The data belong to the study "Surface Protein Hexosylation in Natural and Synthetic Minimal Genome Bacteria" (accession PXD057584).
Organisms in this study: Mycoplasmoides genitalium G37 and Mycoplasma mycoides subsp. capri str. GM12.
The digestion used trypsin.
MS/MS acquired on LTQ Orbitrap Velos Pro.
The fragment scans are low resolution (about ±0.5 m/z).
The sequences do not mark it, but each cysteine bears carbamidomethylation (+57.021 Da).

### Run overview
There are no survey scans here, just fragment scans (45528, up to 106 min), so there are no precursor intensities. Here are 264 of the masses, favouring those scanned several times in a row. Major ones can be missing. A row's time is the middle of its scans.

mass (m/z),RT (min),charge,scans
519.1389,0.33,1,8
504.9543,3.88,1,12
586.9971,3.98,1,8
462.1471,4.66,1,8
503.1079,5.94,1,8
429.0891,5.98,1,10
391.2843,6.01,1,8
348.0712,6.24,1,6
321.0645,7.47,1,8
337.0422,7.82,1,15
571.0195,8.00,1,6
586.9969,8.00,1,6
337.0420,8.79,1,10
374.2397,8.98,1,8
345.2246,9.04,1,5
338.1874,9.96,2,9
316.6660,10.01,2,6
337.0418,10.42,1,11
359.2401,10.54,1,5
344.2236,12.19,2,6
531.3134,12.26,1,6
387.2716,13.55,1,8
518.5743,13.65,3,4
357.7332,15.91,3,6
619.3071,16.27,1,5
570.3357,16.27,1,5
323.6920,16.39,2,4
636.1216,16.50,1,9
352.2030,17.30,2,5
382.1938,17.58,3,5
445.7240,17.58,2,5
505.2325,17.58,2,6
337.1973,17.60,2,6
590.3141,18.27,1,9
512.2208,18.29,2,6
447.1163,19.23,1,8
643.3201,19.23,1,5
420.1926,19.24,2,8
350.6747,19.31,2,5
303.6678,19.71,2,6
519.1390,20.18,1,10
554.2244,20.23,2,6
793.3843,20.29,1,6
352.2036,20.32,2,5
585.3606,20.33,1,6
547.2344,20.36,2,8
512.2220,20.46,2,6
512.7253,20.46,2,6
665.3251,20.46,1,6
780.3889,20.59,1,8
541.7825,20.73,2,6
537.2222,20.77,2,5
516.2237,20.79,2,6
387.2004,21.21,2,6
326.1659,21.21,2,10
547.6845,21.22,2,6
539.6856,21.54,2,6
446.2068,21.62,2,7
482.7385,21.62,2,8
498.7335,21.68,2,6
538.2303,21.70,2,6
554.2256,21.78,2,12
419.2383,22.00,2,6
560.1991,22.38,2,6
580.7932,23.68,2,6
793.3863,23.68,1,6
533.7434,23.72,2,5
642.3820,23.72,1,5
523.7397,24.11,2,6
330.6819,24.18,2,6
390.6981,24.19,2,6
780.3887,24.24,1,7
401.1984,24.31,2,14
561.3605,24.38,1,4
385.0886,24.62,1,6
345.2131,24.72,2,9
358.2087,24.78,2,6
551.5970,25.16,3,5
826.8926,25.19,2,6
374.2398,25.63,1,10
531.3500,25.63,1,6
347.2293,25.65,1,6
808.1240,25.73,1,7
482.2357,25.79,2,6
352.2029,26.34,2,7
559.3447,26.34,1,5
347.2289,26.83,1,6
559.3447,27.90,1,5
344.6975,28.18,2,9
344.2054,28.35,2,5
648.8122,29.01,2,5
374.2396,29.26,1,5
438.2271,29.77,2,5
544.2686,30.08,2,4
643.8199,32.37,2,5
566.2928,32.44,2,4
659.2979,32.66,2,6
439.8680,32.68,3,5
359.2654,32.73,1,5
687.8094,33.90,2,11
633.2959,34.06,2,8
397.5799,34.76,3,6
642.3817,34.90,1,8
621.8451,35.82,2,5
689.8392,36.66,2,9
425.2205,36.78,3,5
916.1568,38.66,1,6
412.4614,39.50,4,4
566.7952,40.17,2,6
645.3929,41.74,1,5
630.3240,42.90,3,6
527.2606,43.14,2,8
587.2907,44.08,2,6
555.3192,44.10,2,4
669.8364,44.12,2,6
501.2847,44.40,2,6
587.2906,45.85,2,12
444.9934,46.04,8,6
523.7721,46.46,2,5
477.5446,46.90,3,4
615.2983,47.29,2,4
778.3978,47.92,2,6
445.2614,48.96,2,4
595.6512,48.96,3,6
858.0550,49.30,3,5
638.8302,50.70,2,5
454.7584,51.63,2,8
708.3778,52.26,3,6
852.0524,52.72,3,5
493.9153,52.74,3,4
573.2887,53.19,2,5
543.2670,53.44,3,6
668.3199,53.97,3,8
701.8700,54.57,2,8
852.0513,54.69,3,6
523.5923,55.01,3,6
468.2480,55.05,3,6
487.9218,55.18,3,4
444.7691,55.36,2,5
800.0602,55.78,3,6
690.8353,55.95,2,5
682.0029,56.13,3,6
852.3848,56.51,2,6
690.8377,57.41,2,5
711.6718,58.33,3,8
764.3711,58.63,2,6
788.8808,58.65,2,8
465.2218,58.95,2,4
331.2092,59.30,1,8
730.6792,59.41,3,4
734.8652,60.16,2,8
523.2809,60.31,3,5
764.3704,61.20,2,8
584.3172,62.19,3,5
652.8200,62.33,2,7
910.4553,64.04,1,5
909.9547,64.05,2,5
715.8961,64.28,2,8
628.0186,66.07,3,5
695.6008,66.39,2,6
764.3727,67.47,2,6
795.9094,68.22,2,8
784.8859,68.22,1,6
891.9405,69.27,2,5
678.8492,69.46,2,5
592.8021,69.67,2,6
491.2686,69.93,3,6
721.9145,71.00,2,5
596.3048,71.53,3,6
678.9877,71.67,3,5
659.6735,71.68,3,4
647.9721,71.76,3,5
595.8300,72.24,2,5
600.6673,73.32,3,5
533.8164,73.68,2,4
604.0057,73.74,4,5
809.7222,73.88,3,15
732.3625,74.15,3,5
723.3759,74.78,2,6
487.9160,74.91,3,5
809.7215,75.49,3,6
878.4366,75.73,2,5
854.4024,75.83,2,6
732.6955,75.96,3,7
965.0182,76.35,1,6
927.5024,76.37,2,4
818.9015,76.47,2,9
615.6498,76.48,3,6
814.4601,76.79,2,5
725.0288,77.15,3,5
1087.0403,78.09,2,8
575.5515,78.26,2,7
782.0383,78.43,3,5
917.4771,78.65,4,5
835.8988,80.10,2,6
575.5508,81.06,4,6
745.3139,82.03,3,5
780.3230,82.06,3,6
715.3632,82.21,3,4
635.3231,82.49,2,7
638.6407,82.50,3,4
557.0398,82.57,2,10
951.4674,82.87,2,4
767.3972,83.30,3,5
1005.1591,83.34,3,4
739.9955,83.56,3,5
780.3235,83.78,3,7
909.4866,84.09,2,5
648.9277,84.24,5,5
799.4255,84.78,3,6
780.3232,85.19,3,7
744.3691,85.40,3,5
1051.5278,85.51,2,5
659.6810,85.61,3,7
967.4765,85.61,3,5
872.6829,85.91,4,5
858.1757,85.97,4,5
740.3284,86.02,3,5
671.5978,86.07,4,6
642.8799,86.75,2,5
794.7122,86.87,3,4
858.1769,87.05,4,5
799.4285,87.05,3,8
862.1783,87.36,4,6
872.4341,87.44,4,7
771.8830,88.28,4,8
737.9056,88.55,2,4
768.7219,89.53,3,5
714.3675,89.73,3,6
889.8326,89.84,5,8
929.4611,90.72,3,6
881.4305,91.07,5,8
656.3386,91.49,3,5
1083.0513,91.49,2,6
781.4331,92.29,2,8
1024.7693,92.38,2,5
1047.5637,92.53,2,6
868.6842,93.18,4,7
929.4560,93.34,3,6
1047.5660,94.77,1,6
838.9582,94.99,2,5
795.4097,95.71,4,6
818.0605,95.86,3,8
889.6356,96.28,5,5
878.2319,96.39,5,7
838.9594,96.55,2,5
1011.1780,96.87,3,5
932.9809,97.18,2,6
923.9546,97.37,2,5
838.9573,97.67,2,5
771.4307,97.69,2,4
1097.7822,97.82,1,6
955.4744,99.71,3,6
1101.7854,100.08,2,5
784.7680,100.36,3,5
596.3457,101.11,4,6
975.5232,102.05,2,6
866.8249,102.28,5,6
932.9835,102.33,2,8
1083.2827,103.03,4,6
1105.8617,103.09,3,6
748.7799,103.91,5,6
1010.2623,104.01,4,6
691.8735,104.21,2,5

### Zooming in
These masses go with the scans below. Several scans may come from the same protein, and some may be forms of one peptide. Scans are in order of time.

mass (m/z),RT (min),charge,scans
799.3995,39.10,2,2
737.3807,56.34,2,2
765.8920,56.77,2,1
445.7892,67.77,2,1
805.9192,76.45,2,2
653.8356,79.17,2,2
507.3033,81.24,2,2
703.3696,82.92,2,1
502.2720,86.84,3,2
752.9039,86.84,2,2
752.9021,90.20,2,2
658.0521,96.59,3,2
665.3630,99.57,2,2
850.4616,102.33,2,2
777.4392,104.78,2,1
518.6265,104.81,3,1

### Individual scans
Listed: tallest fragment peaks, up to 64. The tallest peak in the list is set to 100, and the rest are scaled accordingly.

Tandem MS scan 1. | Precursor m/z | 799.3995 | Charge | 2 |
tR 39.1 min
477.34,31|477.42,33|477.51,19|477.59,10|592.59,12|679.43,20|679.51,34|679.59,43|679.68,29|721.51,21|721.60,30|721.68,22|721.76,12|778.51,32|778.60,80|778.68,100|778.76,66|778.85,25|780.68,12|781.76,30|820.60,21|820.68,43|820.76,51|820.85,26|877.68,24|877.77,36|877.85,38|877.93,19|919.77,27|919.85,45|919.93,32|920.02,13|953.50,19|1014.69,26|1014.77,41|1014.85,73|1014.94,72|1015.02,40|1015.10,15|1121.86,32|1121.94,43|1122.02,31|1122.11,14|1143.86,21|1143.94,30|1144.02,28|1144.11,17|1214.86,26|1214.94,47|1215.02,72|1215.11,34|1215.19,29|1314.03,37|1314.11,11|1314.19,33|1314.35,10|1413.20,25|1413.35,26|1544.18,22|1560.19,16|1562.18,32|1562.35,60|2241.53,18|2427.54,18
Assignment: unidentified

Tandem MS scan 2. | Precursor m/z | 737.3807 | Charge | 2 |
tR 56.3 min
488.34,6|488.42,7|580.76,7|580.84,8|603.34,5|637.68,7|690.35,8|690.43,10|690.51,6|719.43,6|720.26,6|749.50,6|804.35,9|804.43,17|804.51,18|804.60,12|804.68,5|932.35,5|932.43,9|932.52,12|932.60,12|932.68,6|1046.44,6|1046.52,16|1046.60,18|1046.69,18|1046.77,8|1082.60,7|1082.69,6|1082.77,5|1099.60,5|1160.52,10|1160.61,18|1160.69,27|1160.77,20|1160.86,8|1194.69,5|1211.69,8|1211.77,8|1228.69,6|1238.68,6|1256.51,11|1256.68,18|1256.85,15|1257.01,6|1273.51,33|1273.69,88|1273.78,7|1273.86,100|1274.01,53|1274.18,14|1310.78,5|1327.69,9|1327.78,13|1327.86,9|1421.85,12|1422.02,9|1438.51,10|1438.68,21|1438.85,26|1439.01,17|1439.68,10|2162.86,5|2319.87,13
Assignment: SILNNQNSDLEVK
Posterior probability: 99%
Peaks accounted for: 488.42 y(4)+, 580.84 y(10)++, 603.34 y(5)+, 637.68 y(11)++, 690.43 y(6)+, 804.51 y(7)+, 932.60 y(8)+, 1046.69 y(9)+, 1082.60 b(10)-NH3+, 1099.60 b(10)+, 1160.69 y(10)+, 1211.69 b(11)-NH3+, 1228.69 b(11)+, 1256.68 y(11)-NH3+, 1273.86 y(11)+, 1310.78 b(12)-NH3+, 1327.78 b(12)+

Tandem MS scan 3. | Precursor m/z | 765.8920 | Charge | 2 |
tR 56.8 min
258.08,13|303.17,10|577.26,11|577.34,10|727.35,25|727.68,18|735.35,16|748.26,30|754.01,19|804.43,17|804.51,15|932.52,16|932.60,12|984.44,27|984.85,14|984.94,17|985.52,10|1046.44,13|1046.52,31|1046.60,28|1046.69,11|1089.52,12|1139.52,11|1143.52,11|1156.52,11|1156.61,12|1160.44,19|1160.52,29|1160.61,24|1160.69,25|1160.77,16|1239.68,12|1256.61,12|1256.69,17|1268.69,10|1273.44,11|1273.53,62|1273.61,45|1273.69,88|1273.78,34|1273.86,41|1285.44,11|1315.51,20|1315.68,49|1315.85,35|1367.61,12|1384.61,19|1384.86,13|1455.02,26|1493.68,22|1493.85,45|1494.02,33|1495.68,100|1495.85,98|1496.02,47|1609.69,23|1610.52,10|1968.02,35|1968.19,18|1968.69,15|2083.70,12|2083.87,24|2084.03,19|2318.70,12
Assignment: no peptide assigned

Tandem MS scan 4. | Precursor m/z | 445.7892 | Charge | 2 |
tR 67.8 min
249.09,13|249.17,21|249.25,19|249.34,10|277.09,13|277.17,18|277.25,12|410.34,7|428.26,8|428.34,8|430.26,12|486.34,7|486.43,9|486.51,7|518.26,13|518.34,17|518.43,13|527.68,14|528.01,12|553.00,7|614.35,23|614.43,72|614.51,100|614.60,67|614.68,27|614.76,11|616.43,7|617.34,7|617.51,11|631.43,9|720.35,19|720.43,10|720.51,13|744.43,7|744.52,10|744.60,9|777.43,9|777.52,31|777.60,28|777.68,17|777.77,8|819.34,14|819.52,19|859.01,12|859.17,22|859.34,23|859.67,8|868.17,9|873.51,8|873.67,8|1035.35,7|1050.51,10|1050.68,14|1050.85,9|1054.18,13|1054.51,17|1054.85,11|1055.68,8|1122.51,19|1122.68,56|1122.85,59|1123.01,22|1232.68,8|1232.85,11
Assignment: IYQLLIK
Posterior probability: 90%
Peaks accounted for: 249.17 a(2)+, 277.17 b(2)+, 486.43 y(4)+, 518.34 b(4)+, 614.51 y(5)+, 631.43 b(5)+, 744.52 b(6)+, 777.52 y(6)+

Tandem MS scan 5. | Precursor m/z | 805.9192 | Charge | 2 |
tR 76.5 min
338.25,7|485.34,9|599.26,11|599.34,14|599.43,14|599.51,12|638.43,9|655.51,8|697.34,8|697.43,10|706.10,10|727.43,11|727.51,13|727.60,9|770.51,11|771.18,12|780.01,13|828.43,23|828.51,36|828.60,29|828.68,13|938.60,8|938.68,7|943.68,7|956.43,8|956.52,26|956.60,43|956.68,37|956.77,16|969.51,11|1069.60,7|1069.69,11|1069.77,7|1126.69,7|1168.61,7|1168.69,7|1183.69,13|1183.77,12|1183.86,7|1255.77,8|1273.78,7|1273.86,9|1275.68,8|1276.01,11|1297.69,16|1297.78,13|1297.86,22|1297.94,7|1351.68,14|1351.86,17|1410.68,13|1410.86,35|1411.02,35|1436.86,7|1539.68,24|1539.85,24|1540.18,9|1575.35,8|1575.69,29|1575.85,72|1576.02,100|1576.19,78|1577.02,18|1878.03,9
Assignment: SIINNLQTQNFYR
Posterior probability: 90%
Peaks accounted for: 338.25 y(2)+, 485.34 y(3)+, 599.34 y(4)+, 638.43 b(6)-NH3+, 655.51 b(6)+, 706.10 y(11)++, 727.51 y(5)+, 828.51 y(6)+, 938.60 y(7)-H2O+, 956.60 y(7)+, 1069.69 y(8)+, 1126.69 b(10)+, 1183.69 y(9)+, 1255.77 b(11)-H2O+, 1273.86 b(11)+, 1297.86 y(10)+, 1410.86 y(11)+, 1436.86 b(12)+

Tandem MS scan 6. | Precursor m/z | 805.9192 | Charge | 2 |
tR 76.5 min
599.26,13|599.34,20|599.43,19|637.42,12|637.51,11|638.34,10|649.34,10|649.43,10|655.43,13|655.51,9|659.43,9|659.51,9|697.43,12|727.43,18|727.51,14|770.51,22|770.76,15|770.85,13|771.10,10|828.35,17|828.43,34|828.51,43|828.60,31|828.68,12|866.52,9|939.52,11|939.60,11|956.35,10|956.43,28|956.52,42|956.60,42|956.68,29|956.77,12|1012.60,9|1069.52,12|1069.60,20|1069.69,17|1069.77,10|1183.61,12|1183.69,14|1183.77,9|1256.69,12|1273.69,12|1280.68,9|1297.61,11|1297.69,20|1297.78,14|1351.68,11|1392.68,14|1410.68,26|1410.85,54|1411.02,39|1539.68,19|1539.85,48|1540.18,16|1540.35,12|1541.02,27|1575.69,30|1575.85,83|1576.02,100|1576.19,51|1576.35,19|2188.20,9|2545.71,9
Same precursor as scan 5 and at about the same time. Shared peaks include scan 5's y(4)+, y(5)+, y(6)+, y(7)+, y(8)+, y(9)+, y(10)+ and y(11)+.
Assignment: SIINNLQTQNFYR
Posterior probability: 99%
Peaks accounted for: 599.34 y(4)+, 637.42 b(6)-H2O+, 649.34 y(10)++, 655.43 b(6)+, 727.43 y(5)+, 828.51 y(6)+, 866.52 b(8)-H2O+, 939.52 y(7)-NH3+, 956.52 y(7)+, 1012.60 b(9)+, 1069.60 y(8)+, 1183.69 y(9)+, 1256.69 b(11)-NH3+, 1273.69 b(11)+, 1280.68 y(10)-NH3+, 1297.69 y(10)+, 1392.68 y(11)-H2O+, 1410.85 y(11)+

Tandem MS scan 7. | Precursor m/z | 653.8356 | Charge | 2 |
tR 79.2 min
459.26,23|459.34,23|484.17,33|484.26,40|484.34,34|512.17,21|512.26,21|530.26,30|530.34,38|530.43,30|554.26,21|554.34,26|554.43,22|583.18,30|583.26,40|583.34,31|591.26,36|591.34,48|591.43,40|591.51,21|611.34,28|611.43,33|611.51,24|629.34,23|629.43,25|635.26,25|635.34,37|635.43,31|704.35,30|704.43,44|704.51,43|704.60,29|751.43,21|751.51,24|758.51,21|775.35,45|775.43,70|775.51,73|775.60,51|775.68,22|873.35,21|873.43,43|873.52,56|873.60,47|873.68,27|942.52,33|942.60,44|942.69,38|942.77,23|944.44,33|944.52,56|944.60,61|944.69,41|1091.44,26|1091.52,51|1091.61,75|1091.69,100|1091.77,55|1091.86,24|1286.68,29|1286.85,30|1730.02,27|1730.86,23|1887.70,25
Assignment: TNFADEVAAQLK
Posterior probability: 90%
Peaks accounted for: 459.26 y(4)+, 512.26 y(5)-H2O+, 530.34 y(5)+, 629.43 y(6)+, 758.51 y(7)+, 873.52 y(8)+, 944.60 y(9)+, 1091.69 y(10)+

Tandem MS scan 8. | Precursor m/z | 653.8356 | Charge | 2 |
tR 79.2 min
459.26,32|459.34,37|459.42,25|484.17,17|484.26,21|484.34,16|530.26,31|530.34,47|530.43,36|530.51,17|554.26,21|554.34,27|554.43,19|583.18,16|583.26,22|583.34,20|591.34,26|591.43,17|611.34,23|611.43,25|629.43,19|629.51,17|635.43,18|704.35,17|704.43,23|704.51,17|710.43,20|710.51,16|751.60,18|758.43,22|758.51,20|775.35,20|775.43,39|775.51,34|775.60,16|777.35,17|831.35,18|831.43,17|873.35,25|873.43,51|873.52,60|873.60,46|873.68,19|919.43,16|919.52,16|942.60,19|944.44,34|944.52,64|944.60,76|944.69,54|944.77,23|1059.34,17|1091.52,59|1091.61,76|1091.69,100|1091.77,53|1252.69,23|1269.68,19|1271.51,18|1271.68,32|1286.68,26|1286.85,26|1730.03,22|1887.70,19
The same precursor as scan 7 and at about the same time. The peaks in common include that scan's y(4)+, y(5)+, y(6)+, y(7)+, y(8)+, y(9)+ and y(10)+.
Assignment: TNFADEVAAQLK
Posterior probability: 90%
Peaks accounted for: 459.34 y(4)+, 530.34 y(5)+, 629.43 y(6)+, 758.43 y(7)+, 777.35 b(7)+, 831.35 b(8)-NH3+, 873.52 y(8)+, 919.43 b(9)+, 944.60 y(9)+, 1091.69 y(10)+

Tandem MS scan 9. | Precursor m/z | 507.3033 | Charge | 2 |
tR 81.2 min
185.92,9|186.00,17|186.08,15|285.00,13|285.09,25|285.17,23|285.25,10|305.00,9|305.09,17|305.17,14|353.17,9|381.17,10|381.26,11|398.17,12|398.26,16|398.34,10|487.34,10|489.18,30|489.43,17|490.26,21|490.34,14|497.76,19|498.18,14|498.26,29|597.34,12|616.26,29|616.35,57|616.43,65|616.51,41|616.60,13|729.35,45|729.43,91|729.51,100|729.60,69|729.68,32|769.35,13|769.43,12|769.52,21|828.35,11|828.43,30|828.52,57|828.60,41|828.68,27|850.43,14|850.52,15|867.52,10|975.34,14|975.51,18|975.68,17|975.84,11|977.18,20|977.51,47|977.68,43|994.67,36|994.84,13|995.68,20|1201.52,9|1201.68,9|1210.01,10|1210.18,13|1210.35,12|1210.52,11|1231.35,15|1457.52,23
Assignment: ANVLENILK
Posterior probability: 99%
Peaks accounted for: 186.00 b(2)+, 285.09 b(3)+, 381.26 b(4)-NH3+, 398.26 b(4)+, 487.34 y(4)+, 498.26 parent-H2O++, 616.43 y(5)+, 729.51 y(6)+, 828.52 y(7)+, 850.52 b(8)-NH3+, 867.52 b(8)+

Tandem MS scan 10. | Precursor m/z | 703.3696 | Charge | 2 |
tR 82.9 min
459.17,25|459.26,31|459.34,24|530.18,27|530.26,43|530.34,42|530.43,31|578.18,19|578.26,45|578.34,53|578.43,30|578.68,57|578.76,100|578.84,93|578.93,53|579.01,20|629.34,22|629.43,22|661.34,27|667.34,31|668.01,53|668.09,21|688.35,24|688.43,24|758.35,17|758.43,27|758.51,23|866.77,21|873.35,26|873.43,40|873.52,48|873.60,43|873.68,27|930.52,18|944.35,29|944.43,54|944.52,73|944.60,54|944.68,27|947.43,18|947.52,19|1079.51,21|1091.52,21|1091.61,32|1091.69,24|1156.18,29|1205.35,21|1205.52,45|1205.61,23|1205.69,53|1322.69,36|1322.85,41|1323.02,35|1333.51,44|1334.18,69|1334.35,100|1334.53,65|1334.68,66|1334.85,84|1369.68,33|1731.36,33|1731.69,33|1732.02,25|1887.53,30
Relative to scan 7, this peptide measures about 99.07 Da heavier. The peaks in common include that scan's y(4)+, y(5)+, y(6)+, y(7)+, y(8)+, y(9)+ and y(10)+.
Assignment: VTNFADEVAAQLK
Posterior probability: 90%
Peaks accounted for: 459.26 y(4)+, 530.26 y(5)+, 629.34 y(6)+, 758.43 y(7)+, 873.52 y(8)+, 930.52 b(9)-NH3+, 944.52 y(9)+, 947.52 b(9)+, 1091.61 y(10)+, 1205.69 y(11)+

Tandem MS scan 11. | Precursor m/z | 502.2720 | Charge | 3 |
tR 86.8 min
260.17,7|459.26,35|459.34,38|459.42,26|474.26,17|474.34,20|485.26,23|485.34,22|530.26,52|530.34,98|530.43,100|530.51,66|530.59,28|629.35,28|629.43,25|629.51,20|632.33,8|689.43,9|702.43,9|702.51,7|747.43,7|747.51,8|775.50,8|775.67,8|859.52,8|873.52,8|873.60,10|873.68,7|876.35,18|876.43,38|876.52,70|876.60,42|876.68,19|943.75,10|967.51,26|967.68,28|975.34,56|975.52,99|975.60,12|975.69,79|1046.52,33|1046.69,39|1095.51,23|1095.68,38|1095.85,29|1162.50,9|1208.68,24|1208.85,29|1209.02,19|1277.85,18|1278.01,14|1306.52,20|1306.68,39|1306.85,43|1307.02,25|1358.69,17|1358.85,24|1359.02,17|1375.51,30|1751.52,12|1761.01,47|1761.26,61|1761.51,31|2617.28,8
Relative to scan 10, the neutral mass is about 99.07 Da heavier. Shared peaks include that scan's y(4)+, y(5)+, y(6)+ and y(8)+. Moved by the same mass: that scan's b(9)+ to 1046.69 (b(10)+ here).
Assignment: VVTNFADEVAAQLK
Posterior probability: 99%
Peaks accounted for: 260.17 y(2)+, 459.34 y(4)+, 530.43 y(5)+, 629.35 y(6)+, 632.33 b(6)+, 747.51 b(7)+, 859.52 b(8)-NH3+, 873.60 y(8)+, 876.52 b(8)+, 975.52 b(9)+, 1046.69 b(10)+, 1306.85 y(12)+, 1358.85 b(13)+

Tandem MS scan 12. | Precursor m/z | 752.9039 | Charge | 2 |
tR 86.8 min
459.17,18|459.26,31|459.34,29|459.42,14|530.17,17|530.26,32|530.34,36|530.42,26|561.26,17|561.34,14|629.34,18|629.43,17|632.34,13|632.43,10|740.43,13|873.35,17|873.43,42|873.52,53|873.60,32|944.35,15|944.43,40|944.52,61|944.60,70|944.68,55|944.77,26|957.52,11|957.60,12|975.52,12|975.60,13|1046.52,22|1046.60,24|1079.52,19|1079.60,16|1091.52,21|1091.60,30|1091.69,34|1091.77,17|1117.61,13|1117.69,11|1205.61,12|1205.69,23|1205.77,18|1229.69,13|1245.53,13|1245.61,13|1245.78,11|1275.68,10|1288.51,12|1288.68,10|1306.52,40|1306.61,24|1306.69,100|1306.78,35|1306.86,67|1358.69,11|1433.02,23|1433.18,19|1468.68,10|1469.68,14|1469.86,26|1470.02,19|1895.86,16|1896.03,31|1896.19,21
The same neutral mass as scan 11, in a different charge state and at about the same time. Recurring here: scan 11's b(9)+, b(10)+, b(13)+, y(4)+, y(5)+, y(6)+, y(8)+ and y(12)+.
Assignment: VVTNFADEVAAQLK
Posterior probability: 99%
Peaks accounted for: 459.26 y(4)+, 530.34 y(5)+, 561.26 b(5)+, 629.34 y(6)+, 632.34 b(6)+, 740.43 y(7)-H2O+, 873.52 y(8)+, 944.60 y(9)+, 957.60 b(9)-H2O+, 975.60 b(9)+, 1046.60 b(10)+, 1091.69 y(10)+, 1117.61 b(11)+, 1205.69 y(11)+, 1245.61 b(12)+, 1288.68 y(12)-H2O+, 1306.69 y(12)+, 1358.69 b(13)+

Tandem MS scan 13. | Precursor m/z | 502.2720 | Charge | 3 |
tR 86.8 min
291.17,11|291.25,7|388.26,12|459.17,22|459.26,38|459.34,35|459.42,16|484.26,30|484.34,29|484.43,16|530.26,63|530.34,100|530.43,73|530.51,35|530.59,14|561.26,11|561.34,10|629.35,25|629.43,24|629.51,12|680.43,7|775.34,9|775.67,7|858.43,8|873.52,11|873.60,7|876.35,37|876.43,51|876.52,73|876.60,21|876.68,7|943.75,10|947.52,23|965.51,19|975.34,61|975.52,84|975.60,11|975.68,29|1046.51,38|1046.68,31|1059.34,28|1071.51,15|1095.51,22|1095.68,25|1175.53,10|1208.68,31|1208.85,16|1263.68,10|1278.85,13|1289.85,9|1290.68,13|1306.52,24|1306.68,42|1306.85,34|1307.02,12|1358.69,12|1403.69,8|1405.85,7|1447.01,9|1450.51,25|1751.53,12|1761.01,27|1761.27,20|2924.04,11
The same precursor as scan 11 and at about the same time. Shared peaks include that scan's b(9)+, b(10)+, b(13)+, y(4)+, y(5)+, y(6)+, y(8)+ and y(12)+.
Assignment: VVTNFADEVAAQLK
Posterior probability: 99%
Peaks accounted for: 388.26 y(3)+, 459.26 y(4)+, 530.34 y(5)+, 561.26 b(5)+, 629.35 y(6)+, 858.43 b(8)-H2O+, 873.52 y(8)+, 876.52 b(8)+, 975.52 b(9)+, 1046.51 b(10)+, 1306.68 y(12)+, 1358.69 b(13)+, 1405.85 y(13)+

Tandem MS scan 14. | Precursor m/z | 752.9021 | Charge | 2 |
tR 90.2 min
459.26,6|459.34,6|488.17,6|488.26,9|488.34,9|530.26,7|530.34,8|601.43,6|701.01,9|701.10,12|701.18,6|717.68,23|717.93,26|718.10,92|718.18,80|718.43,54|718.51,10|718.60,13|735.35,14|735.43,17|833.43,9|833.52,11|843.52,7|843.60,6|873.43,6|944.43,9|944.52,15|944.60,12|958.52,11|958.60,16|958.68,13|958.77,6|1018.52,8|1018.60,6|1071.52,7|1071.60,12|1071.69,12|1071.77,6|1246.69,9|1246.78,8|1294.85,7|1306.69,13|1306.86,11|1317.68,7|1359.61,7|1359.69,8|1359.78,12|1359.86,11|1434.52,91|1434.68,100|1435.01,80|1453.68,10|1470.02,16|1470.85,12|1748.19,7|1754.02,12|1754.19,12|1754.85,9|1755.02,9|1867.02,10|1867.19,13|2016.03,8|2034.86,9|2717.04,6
The same precursor as scan 12, but 3 min later. Recurring here: that scan's y(4)+, y(5)+, y(8)+, y(9)+ and y(12)+.
Assignment: VVTNFADEVAAQLK
Posterior probability: 90%
Peaks accounted for: 459.34 y(4)+, 530.34 y(5)+, 873.43 y(8)+, 944.52 y(9)+, 958.60 b(9)-NH3+, 1018.52 a(10)+, 1306.69 y(12)+

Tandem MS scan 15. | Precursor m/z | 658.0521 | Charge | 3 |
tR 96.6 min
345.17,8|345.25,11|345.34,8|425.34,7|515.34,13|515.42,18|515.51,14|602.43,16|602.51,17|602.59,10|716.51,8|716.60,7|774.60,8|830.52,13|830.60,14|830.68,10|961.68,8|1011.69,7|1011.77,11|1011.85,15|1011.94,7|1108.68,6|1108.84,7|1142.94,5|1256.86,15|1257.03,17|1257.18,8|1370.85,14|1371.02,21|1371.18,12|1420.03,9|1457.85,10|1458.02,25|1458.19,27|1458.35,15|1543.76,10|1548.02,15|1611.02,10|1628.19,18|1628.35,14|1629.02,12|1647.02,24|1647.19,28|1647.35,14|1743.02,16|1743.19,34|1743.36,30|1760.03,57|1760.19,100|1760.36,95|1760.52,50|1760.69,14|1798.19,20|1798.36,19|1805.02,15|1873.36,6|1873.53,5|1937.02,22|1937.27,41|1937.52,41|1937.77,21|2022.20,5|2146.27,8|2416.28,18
Assignment: VLLVKPLTFMNNSGLAVR
Posterior probability: 99%
Peaks accounted for: 345.25 y(3)+, 425.34 b(4)+, 515.42 y(5)+, 602.51 y(6)+, 716.51 y(7)+, 774.60 y(14)++, 830.60 y(8)+, 961.68 y(9)+, 1011.85 b(9)+, 1108.84 y(10)+, 1142.94 b(10)+, 1257.03 b(11)+, 1371.02 b(12)+, 1420.03 y(13)+, 1458.19 b(13)+, 1548.02 y(14)+, 1628.19 b(15)+, 1647.19 y(15)+, 1743.19 y(16)-NH3+, 1760.19 y(16)+, 1798.19 b(17)+, 1873.36 y(17)+

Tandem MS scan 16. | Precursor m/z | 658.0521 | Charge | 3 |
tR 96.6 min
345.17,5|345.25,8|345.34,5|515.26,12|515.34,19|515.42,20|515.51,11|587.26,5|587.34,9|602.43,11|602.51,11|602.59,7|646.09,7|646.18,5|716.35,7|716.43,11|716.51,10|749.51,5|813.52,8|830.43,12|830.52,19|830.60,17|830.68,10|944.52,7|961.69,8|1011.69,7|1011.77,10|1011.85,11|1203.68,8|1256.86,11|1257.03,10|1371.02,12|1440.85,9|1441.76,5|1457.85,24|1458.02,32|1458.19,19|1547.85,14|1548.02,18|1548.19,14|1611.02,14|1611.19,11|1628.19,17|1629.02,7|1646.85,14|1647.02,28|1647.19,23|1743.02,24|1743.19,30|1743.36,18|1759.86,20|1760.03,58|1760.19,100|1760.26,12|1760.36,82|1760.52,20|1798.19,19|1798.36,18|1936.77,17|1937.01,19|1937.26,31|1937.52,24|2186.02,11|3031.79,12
Same precursor as scan 15 and at about the same time. The peaks in common include that scan's y(5)+, y(6)+, y(7)+, y(8)+, y(9)+, y(14)+, y(15)+ and y(16)+.
Assignment: VLLVKPLTFMNNSGLAVR
Posterior probability: 99%
Peaks accounted for: 345.25 y(3)+, 515.42 y(5)+, 602.51 y(6)+, 716.43 y(7)+, 813.52 y(8)-NH3+, 830.52 y(8)+, 944.52 y(9)-NH3+, 961.69 y(9)+, 1011.85 b(9)+, 1256.86 b(11)+, 1371.02 b(12)+, 1440.85 b(13)-NH3+, 1441.76 b(13)-NH3+ iso1, 1458.02 b(13)+, 1548.02 y(14)+, 1611.02 b(15)-NH3+, 1628.19 b(15)+, 1647.02 y(15)+, 1743.19 y(16)-NH3+, 1760.19 y(16)+, 1798.19 b(17)+

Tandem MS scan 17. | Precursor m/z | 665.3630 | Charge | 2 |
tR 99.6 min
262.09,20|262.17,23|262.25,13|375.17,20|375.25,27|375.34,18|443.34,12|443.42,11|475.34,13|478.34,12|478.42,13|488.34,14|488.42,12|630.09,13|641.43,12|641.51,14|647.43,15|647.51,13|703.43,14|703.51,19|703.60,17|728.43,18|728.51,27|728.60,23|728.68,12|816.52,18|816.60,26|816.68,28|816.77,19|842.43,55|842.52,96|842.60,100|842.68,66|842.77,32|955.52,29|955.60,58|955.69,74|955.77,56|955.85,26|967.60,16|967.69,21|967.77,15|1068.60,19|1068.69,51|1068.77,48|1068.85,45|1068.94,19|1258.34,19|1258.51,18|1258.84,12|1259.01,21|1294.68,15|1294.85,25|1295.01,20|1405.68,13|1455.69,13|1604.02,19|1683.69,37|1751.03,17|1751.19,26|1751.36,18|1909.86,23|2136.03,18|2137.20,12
Assignment: FNLLNSYFLAK
Posterior probability: 90%
Peaks accounted for: 262.17 b(2)+, 375.25 b(3)+, 478.42 y(4)+, 488.34 b(4)+, 641.51 y(5)+, 728.51 y(6)+, 842.60 y(7)+, 955.69 y(8)+, 1068.69 y(9)+

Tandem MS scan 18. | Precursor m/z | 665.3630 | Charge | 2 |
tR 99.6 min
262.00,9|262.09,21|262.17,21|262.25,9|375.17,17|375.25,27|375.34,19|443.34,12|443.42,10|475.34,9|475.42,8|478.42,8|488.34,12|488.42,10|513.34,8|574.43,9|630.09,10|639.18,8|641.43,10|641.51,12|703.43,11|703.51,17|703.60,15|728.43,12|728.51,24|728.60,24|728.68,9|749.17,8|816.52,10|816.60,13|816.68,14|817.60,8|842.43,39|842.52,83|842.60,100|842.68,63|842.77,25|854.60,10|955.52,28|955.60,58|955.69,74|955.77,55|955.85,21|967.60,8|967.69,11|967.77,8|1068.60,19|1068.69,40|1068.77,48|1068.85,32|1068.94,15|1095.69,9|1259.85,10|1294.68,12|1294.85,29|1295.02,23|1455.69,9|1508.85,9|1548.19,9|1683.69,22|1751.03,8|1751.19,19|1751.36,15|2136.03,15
Same precursor as scan 17 and at about the same time. Recurring here: that scan's b(3)+, b(4)+, y(4)+, y(5)+, y(6)+, y(7)+, y(8)+ and y(9)+.
Assignment: FNLLNSYFLAK
Posterior probability: 90%
Peaks accounted for: 262.17 b(2)+, 375.25 b(3)+, 478.42 y(4)+, 488.34 b(4)+, 574.43 a(5)+, 641.51 y(5)+, 728.51 y(6)+, 842.60 y(7)+, 955.69 y(8)+, 1068.77 y(9)+, 1095.69 b(9)-NH3+

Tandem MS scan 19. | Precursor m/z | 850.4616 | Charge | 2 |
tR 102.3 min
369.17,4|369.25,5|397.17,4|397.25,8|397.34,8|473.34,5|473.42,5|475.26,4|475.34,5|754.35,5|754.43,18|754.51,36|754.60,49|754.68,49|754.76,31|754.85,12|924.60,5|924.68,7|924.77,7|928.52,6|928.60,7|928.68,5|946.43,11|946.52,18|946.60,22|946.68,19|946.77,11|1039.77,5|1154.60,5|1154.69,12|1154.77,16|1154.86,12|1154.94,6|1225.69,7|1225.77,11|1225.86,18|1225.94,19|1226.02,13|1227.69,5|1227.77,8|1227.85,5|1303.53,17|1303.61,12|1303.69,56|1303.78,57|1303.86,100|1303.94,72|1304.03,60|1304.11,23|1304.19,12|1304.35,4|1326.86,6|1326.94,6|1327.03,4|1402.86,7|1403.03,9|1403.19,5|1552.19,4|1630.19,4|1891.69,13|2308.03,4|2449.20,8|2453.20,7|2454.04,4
Assignment: FDLVADDGLPAIVNIK
Posterior probability: 75%
Close rivals: another sequence or form, 25%
Peaks accounted for: 473.34 y(4)+, 475.34 b(4)+, 754.60 y(7)+, 924.68 y(9)+, 928.60 b(9)-H2O+, 946.60 b(9)+, 1039.77 y(10)+, 1154.77 y(11)+, 1225.94 y(12)+, 1227.77 b(12)+, 1326.94 b(13)+

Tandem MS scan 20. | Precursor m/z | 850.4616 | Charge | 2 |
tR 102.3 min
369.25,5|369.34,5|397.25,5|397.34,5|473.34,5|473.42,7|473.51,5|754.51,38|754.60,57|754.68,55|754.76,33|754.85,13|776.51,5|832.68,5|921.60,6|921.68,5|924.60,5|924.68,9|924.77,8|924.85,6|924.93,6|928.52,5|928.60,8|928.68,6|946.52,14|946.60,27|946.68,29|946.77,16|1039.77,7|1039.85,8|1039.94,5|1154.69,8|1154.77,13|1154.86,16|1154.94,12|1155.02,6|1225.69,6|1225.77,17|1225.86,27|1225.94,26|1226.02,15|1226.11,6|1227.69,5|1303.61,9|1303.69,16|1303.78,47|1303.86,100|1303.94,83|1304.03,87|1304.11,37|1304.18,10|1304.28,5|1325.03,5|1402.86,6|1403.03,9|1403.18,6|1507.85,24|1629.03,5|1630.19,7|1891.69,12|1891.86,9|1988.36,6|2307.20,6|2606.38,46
Assignment: FDLVADDGLPAIVNIK
Posterior probability: 75%
Close rivals: another sequence or form, 25%
Peaks accounted for: 473.42 y(4)+, 754.60 y(7)+, 776.51 b(7)+, 924.68 y(9)+, 928.60 b(9)-H2O+, 946.68 b(9)+, 1039.85 y(10)+, 1154.86 y(11)+, 1225.86 y(12)+, 1227.69 b(12)+, 1325.03 y(13)+

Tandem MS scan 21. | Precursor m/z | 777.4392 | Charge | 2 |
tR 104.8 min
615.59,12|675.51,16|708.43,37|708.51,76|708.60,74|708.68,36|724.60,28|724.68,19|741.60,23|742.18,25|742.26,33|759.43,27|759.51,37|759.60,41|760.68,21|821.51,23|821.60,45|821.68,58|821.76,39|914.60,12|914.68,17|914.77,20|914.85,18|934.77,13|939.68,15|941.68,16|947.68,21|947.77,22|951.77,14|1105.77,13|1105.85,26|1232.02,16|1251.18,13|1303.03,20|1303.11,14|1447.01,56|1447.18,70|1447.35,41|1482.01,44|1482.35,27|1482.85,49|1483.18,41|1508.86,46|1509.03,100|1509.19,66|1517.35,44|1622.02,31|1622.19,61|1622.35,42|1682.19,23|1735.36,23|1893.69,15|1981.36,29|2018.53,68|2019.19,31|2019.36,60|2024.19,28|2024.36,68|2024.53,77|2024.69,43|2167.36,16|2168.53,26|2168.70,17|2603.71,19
Assignment: HNAGFIAIDLLLEK
Posterior probability: 90%
Peaks accounted for: 615.59 y(5)+, 914.77 y(8)+, 939.68 b(9)+, 1232.02 y(11)+, 1303.03 y(12)+

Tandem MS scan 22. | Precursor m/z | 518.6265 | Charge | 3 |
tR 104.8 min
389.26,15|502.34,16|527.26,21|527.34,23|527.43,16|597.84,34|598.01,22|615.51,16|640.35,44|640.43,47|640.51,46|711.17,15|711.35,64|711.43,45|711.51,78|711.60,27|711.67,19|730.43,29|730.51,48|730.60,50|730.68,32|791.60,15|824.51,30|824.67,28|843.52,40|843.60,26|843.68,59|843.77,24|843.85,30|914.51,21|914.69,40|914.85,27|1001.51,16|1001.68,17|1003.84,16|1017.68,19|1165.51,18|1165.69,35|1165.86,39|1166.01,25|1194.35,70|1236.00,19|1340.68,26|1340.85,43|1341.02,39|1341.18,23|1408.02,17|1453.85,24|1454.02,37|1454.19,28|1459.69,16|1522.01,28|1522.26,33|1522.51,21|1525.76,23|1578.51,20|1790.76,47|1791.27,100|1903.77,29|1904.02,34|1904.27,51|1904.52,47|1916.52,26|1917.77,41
Assignment: HNAGFIAIDLLLEK
Posterior probability: 90%
Peaks accounted for: 389.26 y(3)+, 502.34 y(4)+, 527.34 b(5)+, 615.51 y(5)+, 640.43 b(6)+, 711.51 b(7)+, 730.60 y(6)+, 824.51 b(8)+, 843.68 y(7)+, 914.69 y(8)+, 1165.86 b(11)+, 1408.02 b(13)+

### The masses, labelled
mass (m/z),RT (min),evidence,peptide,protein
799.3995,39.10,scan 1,unknown,-
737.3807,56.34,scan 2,SILNNQNSDLEVK,dnaN
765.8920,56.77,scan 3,unknown,-
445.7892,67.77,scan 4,IYQLLIK,Uncharacterized protein (A0AAE2JT25)
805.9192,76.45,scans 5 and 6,SIINNLQTQNFYR,pth
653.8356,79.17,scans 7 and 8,TNFADEVAAQLK,tsf
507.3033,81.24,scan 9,ANVLENILK,tsf
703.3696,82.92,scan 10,VTNFADEVAAQLK,tsf
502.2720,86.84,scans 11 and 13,VVTNFADEVAAQLK,tsf
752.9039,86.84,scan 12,VVTNFADEVAAQLK,tsf
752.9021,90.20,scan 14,VVTNFADEVAAQLK,tsf
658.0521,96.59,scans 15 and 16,VLLVKPLTFMNNSGLAVR,pth
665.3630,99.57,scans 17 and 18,FNLLNSYFLAK,Uncharacterized protein (A0AAE2JT25)
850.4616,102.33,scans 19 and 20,FDLVADDGLPAIVNIK (uncertain),"dnaN, if the peptide is right"
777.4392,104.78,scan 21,HNAGFIAIDLLLEK,pth
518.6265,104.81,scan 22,HNAGFIAIDLLLEK,pth

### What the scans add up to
- Scans 4, 17 and 18: 2 peptides of Uncharacterized protein (TS59_0325, A0AAE2JT25, Mycoplasma mycoides). These scans cover residues 83-93 and 164-170 of its 229 residues.
- Scans 5, 6, 15, 16, 21 and 22: 3 peptides of Peptidyl-tRNA hydrolase (pth, Q6MS28, Mycoplasma mycoides). These scans cover residues 19-32, 56-73 and 116-128 of its 186 residues.
- Scans 7, 8, 9, 10, 11, 12, 13 and 14: 4 peptides of Elongation factor Ts (tsf, P61335, Mycoplasma mycoides). These scans cover residues 223-231 and 282-295 of its 295 residues.